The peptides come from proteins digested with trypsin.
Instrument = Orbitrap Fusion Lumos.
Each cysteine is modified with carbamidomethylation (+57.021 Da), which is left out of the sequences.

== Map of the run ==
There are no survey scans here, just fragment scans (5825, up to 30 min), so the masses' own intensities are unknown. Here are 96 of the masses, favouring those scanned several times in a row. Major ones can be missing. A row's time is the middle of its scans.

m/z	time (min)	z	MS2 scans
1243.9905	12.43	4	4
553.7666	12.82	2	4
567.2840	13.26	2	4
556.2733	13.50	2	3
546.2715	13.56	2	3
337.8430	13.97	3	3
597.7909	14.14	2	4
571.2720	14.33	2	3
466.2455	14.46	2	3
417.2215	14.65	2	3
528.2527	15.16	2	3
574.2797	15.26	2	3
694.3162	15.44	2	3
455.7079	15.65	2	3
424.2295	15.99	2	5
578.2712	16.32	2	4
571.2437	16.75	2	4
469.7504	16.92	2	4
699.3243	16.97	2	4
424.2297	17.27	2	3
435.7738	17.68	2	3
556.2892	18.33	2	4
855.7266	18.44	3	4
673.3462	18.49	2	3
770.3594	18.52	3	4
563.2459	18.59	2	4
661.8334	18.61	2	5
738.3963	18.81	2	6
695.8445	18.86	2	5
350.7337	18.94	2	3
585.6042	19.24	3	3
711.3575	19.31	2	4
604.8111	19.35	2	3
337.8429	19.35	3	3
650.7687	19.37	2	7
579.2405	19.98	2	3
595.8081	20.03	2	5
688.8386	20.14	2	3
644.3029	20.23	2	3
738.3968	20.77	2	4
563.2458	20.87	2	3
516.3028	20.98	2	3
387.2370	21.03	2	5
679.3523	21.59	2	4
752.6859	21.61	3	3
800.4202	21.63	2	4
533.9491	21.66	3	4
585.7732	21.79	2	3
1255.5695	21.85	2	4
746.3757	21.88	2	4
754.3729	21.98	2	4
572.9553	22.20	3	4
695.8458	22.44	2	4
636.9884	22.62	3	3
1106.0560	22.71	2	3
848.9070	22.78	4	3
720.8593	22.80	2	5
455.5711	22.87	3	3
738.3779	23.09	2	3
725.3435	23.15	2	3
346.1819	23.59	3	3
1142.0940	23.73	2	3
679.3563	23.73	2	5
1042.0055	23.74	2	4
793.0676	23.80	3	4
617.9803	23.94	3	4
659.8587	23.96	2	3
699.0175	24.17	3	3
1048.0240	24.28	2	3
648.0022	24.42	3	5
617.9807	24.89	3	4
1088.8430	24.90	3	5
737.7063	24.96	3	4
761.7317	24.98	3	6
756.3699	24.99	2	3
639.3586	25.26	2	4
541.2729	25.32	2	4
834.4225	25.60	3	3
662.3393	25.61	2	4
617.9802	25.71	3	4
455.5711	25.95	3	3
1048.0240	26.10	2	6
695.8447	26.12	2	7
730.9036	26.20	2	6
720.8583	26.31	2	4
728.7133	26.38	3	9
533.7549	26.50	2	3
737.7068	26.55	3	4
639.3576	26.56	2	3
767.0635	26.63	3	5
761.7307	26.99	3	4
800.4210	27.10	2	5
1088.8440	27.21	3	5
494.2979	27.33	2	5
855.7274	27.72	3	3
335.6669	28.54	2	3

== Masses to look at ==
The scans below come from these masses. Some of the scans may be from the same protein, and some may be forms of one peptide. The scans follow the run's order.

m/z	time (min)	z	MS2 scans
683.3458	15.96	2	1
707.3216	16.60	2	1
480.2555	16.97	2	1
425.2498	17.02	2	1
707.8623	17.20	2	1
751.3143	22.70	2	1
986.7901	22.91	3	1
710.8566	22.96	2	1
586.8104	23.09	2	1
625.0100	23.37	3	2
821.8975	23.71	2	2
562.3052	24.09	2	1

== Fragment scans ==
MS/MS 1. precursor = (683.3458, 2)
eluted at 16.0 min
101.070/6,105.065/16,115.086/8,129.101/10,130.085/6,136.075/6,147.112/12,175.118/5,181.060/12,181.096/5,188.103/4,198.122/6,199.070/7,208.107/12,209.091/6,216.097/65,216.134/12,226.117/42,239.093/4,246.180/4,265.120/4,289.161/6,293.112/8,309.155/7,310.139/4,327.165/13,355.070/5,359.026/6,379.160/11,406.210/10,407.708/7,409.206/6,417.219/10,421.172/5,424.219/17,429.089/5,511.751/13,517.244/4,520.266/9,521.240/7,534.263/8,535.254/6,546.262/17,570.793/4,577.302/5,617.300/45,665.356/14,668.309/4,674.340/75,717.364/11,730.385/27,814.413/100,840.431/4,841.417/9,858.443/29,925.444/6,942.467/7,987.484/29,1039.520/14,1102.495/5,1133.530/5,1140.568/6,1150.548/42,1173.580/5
Fragment ions: [(147.112, "y1"), (246.180, "y2"), (406.210, "y3"), (521.240, "y4"), (717.364, "y6"), (814.413, "y7"), (407.708, "y7 2+"), (942.467, "y8"), (1039.520, "y9"), (520.266, "y9 2+"), (1140.568, "y10"), (570.793, "y10 2+"), (226.117, "b2"), (327.165, "b3"), (424.219, "b4"), (129.101, "y1-H2O"), (130.085, "y1-NH3"), (925.444, "y8-NH3"), (511.751, "y9-NH3 2+"), (208.107, "b2-H2O"), (209.091, "b2-NH3"), (309.155, "b3-H2O"), (310.139, "b3-NH3"), (534.263, "b5-H2O"), (535.254, "b5-NH3"), (1102.495, "b10-H2O"), (101.070, "a1"), (198.122, "a2"), (674.340, "precursor-H2O 2+"), (409.206, "int(PPVD)"), (668.309, "int(PPVDCV)")]
Leading candidate: QPTPQPPVDCVK, 0.99

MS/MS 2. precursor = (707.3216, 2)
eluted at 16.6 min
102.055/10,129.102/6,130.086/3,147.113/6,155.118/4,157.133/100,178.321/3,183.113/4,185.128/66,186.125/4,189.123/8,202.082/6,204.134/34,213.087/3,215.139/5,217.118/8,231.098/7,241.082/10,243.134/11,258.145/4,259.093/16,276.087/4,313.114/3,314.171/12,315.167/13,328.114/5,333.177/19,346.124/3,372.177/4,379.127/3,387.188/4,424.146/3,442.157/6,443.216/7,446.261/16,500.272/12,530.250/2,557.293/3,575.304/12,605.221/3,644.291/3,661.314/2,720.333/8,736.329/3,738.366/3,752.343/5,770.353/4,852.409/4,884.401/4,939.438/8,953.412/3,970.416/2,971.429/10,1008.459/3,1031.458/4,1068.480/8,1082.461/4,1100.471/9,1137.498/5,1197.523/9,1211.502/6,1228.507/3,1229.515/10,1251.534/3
Fragment ions: [(971.429, "y7"), (1100.471, "y8"), (243.134, "b2"), (314.171, "b3"), (443.216, "b4"), (939.438, "b7"), (953.412, "y7-H2O"), (1082.461, "y8-H2O"), (102.055, "a1"), (215.139, "a2")]
Leading candidate: ELAEWYFQDGR, 0.35

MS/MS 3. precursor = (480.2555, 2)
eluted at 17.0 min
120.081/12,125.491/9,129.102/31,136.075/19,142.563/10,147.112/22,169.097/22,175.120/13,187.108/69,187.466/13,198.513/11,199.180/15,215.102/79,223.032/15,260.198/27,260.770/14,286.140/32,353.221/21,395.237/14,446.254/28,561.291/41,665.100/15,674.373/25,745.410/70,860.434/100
Fragment ions: [(147.112, "y1"), (260.198, "y2"), (446.254, "y4"), (561.291, "y5"), (674.373, "y6"), (745.410, "y7"), (860.434, "y8"), (215.102, "b2"), (286.140, "b3"), (129.102, "y1-H2O"), (187.108, "a2")]
Leading candidate: VDALDGEIK, 0.99

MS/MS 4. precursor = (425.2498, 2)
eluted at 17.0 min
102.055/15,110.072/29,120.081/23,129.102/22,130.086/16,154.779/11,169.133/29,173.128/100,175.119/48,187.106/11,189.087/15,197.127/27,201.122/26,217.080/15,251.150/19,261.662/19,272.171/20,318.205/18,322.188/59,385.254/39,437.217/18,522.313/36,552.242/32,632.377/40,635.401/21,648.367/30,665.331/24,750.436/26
Fragment ions: [(175.119, "y1"), (272.171, "y2"), (385.254, "y3"), (522.313, "y4"), (261.662, "y4 2+"), (635.401, "y5"), (318.205, "y5 2+"), (750.436, "y6"), (187.106, "a2"), (110.072, "immonium H")]
Leading candidate: VDLHLPR, 0.98

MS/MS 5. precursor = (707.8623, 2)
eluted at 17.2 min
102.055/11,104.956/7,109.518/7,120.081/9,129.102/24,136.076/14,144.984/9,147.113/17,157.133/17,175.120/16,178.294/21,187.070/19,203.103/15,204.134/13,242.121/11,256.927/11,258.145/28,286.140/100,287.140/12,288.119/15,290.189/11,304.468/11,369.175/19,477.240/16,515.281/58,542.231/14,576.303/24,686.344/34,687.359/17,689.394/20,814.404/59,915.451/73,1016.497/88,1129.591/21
Fragment ions: [(147.113, "y1"), (515.281, "y5"), (686.344, "y7"), (814.404, "y9"), (915.451, "y10"), (1016.497, "y11"), (1129.591, "y12"), (187.070, "b2"), (286.140, "b3"), (129.102, "y1-H2O"), (258.145, "a3"), (203.103, "int(TT)"), (369.175, "int(PVGD)")]
Leading candidate: ADVLTTGAGNPVGDK, 0.99

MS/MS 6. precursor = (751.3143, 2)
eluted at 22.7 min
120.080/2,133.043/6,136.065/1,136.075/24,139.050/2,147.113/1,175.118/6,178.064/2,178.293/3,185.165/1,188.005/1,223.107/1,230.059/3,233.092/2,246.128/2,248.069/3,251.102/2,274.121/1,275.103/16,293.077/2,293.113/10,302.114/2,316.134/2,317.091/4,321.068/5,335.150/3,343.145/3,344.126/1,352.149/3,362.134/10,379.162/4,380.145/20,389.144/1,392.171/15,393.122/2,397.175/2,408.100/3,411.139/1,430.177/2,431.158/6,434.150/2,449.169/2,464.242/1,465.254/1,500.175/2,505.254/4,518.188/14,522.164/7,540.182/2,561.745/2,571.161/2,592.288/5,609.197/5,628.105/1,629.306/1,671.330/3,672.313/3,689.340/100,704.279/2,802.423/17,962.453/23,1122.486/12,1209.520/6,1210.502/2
Fragment ions: [(175.118, "y1"), (335.150, "y2"), (392.171, "y3"), (505.254, "y4"), (592.288, "y5"), (689.340, "y6"), (802.423, "y7"), (962.453, "y8"), (1122.486, "y9"), (561.745, "y9 2+"), (1209.520, "y10"), (293.113, "b2"), (380.145, "b3"), (671.330, "y6-H2O"), (672.313, "y6-NH3"), (275.103, "b2-H2O"), (362.134, "b3-H2O"), (522.164, "b4-H2O"), (352.149, "a3"), (223.107, "int(YS-CO)"), (230.059, "int(SC-H2O)"), (233.092, "int(YS-H2O)"), (246.128, "int(CL-CO)"), (248.069, "int(SC)"), (251.102, "int(YS)"), (274.121, "int(CL)"), (321.068, "int(CC)"), (408.100, "int(SCC)"), (434.150, "int(CCL)"), (571.161, "int(YSCC)"), (133.043, "immonium C(cam)"), (136.075, "immonium Y")]
Leading candidate: [Acetyl]-SYSCCLPSLGCR, 0.99

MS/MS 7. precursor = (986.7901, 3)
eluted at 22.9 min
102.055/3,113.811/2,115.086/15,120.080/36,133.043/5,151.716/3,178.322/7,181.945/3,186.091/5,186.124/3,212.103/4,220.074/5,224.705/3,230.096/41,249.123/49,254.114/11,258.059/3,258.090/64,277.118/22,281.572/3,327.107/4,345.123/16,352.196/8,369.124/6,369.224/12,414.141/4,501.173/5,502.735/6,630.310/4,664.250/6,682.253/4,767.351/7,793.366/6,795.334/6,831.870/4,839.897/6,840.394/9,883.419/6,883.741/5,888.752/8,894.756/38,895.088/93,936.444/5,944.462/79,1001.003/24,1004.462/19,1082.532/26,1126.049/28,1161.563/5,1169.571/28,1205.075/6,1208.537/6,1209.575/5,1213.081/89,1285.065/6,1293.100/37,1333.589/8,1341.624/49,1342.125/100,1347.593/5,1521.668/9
Fragment ions: [(369.224, "y3"), (793.366, "y6"), (1004.462, "y8"), (502.735, "y8 2+"), (1521.668, "y13"), (944.462, "y16 2+"), (1001.003, "y17 2+"), (1082.532, "y18 2+"), (1126.049, "y19 2+"), (1169.571, "y20 2+"), (1213.081, "y21 2+"), (1293.100, "y22 2+"), (1341.624, "y23 2+"), (894.756, "y23 3+"), (277.118, "b2"), (352.196, "y3-NH3"), (249.123, "a2"), (212.103, "int(PN)"), (230.096, "int(PC-CO)"), (258.090, "int(PC)"), (345.123, "int(PCS)"), (682.253, "int(PCSSSY)"), (102.055, "immonium E"), (120.080, "immonium F"), (133.043, "immonium C(cam)"), (895.088, "y23 3+ isotope"), (1342.125, "y23 2+ isotope")]
Leading candidate: FEPCSSSYLPLRPSEGFPNYCTPPR, 0.99

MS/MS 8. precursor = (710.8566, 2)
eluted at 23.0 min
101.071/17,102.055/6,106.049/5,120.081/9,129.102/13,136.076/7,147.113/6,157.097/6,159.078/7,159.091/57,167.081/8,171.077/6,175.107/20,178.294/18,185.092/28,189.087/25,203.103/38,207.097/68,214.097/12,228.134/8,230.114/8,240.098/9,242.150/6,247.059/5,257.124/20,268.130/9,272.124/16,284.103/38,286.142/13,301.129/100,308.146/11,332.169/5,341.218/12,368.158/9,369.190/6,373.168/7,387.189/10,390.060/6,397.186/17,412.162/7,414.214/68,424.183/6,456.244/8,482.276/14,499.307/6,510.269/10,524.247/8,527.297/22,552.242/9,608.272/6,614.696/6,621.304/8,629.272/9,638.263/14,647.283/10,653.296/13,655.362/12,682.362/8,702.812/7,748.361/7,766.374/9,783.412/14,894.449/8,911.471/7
Fragment ions: [(106.049, "y1"), (207.097, "y2"), (308.146, "y3"), (301.129, "b2"), (414.214, "b3"), (527.297, "b4"), (655.362, "b5"), (783.412, "b6"), (911.471, "b7"), (189.087, "y2-H2O"), (284.103, "b2-NH3"), (397.186, "b3-NH3"), (510.269, "b4-NH3"), (894.449, "b7-NH3"), (175.107, "int(TT-CO)"), (185.092, "int(TT-H2O)"), (203.103, "int(TT)"), (228.134, "int(NL)"), (230.114, "int(QT)"), (242.150, "int(LQ)"), (257.124, "int(QQ)"), (341.218, "int(NLL)"), (101.071, "immonium Q"), (159.091, "immonium W")]
Leading candidate: WNLLQQQTTTTS, 0.99

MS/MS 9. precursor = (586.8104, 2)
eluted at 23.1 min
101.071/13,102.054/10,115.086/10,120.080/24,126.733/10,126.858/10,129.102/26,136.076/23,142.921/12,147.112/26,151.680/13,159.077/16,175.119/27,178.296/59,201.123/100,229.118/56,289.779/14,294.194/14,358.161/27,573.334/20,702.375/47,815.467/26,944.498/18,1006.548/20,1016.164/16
Fragment ions: [(175.119, "y1"), (573.334, "y5"), (702.375, "y6"), (815.467, "y7"), (944.498, "y8"), (229.118, "b2"), (358.161, "b3"), (201.123, "a2"), (102.054, "immonium E")]
Leading candidate: DLEIEVEGLR, 0.90

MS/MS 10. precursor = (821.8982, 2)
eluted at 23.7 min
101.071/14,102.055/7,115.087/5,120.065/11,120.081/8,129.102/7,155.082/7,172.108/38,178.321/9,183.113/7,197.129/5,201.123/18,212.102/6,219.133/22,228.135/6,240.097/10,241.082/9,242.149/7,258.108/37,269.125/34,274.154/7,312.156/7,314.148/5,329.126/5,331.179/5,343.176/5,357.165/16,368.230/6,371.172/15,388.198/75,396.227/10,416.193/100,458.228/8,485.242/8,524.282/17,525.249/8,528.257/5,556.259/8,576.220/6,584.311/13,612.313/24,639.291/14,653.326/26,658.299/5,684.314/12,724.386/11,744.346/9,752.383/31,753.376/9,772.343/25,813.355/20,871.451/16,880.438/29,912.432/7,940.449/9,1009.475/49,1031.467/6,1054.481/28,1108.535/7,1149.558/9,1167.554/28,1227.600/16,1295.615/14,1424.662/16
Fragment ions: [(120.065, "y1"), (219.133, "y2"), (871.451, "y9"), (1227.600, "y12"), (212.102, "b3"), (269.125, "b4"), (416.193, "b5"), (612.313, "b7"), (772.343, "b8"), (1054.481, "b12"), (1167.554, "b13"), (1295.615, "b14"), (1424.662, "b15"), (102.055, "y1-H2O"), (201.123, "y2-H2O"), (458.228, "y4-H2O"), (1149.558, "b13-H2O"), (388.198, "a5"), (744.346, "a8"), (228.135, "int(GGI)"), (329.126, "int(CPA)"), (396.227, "int(PAGGI)"), (524.282, "int(PAGGIQ)"), (525.249, "int(PVCPA)"), (658.299, "int(PGFPVC)"), (101.071, "immonium Q"), (120.081, "immonium F")]
Leading candidate: GGPGFPVCPAGGIQEVT, 0.99

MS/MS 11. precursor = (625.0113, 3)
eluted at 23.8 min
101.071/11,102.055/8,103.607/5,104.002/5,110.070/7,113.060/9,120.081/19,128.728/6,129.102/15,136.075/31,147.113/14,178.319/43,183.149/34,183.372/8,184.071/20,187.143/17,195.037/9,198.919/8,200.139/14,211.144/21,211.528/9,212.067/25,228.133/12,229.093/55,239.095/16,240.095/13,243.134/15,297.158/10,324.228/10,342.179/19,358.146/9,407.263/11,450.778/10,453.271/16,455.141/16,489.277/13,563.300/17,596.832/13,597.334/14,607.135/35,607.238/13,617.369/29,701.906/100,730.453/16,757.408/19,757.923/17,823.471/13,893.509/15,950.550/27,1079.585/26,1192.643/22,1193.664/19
Fragment ions: [(147.113, "y1"), (617.369, "y5"), (730.453, "y6"), (893.509, "y7"), (950.550, "y8"), (1079.585, "y9"), (596.832, "y10 2+"), (701.906, "y12 2+"), (229.093, "b2"), (342.179, "b3"), (129.102, "y1-H2O"), (200.139, "y3-NH3 2+"), (757.408, "y13-H2O 2+"), (757.923, "y13-NH3 2+"), (212.067, "b2-NH3"), (183.149, "int(PI-CO)"), (211.144, "int(PI)"), (228.133, "int(NL)"), (243.134, "int(LE)"), (324.228, "int(PIL)"), (453.271, "int(LEPI)"), (102.055, "immonium E"), (136.075, "immonium Y"), (597.334, "y10 2+ isotope")]
Leading candidate: NNLEPILEGYISNLRK, 0.99

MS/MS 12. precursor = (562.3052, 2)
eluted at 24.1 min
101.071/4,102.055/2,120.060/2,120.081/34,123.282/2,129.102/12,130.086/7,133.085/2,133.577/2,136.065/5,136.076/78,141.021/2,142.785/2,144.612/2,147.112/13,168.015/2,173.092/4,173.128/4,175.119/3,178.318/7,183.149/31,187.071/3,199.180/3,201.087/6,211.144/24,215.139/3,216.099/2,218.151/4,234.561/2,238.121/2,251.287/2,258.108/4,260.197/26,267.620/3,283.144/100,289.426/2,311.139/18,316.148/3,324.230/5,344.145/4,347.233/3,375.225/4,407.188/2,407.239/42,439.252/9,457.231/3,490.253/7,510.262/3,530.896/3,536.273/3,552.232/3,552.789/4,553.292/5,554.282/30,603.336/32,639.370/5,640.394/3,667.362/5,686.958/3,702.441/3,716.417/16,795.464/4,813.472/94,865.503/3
Fragment ions: [(147.112, "y1"), (260.197, "y2"), (375.225, "y3"), (490.253, "y4"), (603.336, "y5"), (716.417, "y6"), (813.472, "y7"), (407.239, "y7 2+"), (311.139, "b2"), (129.102, "y1-H2O"), (130.086, "y1-NH3"), (795.464, "y7-H2O"), (283.144, "a2"), (183.149, "int(PI-CO)"), (211.144, "int(PI)"), (324.230, "int(PII)"), (344.145, "int(IDD)"), (439.252, "int(PIID)"), (457.231, "int(IIDD)"), (554.282, "int(PIIDD)"), (667.362, "int(PIIDDL)"), (120.081, "immonium F"), (136.076, "immonium Y")]
Leading candidate: YFPIIDDLK, 0.99

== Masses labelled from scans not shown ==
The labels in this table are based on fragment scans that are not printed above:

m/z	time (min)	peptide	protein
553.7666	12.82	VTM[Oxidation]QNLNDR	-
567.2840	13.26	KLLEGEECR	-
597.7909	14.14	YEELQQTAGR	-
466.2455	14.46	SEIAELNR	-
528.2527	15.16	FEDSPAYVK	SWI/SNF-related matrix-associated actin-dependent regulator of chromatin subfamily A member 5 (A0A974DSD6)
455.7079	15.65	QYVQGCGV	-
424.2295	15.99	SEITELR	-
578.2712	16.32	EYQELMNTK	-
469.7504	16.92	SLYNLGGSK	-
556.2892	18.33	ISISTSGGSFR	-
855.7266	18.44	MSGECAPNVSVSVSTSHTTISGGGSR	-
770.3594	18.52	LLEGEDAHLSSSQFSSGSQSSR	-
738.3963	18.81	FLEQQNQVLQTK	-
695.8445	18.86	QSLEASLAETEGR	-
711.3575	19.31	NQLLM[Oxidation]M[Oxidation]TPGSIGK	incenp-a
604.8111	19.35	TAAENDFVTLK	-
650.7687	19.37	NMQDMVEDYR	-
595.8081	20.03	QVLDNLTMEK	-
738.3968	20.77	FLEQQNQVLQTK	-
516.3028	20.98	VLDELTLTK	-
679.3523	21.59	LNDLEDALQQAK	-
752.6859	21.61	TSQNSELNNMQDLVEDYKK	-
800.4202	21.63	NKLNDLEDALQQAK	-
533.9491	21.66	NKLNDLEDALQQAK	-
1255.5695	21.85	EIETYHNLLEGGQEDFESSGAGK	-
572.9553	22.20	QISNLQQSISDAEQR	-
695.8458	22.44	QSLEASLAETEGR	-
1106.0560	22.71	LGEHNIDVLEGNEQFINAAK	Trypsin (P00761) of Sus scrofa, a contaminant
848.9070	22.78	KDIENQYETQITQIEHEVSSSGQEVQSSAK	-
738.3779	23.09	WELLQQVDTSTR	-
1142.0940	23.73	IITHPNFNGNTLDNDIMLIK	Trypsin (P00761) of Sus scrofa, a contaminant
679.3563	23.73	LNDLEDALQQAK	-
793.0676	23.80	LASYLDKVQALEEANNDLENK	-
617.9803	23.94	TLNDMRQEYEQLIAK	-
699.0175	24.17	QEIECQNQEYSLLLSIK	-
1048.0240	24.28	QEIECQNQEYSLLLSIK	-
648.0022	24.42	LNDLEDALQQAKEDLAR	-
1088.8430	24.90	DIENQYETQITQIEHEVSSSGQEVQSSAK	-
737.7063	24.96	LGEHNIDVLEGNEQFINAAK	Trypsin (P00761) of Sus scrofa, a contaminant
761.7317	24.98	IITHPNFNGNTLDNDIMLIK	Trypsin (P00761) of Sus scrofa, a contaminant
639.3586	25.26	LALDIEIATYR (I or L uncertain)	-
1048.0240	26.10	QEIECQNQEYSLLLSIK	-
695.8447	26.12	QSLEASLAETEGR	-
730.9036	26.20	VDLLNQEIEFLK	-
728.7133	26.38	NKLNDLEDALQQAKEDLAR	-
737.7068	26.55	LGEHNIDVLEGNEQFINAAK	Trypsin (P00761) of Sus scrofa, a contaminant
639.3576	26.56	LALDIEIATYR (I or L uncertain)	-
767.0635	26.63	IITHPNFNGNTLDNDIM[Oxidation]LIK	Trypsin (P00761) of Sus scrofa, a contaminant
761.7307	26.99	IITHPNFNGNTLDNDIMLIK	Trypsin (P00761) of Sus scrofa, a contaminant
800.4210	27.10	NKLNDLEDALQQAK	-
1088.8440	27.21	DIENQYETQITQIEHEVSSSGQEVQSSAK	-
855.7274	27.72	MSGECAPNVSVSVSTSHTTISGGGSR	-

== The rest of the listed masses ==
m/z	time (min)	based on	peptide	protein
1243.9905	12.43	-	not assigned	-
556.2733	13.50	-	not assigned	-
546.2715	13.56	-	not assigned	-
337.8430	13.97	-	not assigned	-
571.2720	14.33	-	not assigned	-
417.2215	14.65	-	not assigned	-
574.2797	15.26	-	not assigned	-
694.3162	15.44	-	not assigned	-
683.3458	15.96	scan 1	QPTPQPPVDCVK	-
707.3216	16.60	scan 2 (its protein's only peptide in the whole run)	ELAEWYFQDGR (only a guess)	wdr17.L, if the peptide is right (rests on one peptide)
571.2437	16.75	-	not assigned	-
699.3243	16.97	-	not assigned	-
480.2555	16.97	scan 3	VDALDGEIK	-
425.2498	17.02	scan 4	VDLHLPR	-
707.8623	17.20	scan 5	ADVLTTGAGNPVGDK	-
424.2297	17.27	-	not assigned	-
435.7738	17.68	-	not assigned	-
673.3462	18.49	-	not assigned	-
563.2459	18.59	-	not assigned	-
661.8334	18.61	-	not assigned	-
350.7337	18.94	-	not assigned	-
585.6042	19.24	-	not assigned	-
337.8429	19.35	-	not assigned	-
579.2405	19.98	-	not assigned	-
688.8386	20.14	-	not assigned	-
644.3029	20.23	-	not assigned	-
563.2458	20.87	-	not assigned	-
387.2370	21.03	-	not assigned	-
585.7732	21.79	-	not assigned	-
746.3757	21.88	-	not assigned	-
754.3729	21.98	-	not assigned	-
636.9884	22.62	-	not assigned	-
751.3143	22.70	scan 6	[Acetyl]-SYSCCLPSLGCR	-
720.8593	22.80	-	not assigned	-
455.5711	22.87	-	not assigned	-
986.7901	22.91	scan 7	FEPCSSSYLPLRPSEGFPNYCTPPR	-
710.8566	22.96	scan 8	WNLLQQQTTTTS	-
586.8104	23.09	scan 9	DLEIEVEGLR	-
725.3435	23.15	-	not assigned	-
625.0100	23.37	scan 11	NNLEPILEGYISNLRK	-
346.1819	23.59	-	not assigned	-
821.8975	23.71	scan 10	GGPGFPVCPAGGIQEVT	-
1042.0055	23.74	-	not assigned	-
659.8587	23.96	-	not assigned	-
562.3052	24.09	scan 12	YFPIIDDLK	-
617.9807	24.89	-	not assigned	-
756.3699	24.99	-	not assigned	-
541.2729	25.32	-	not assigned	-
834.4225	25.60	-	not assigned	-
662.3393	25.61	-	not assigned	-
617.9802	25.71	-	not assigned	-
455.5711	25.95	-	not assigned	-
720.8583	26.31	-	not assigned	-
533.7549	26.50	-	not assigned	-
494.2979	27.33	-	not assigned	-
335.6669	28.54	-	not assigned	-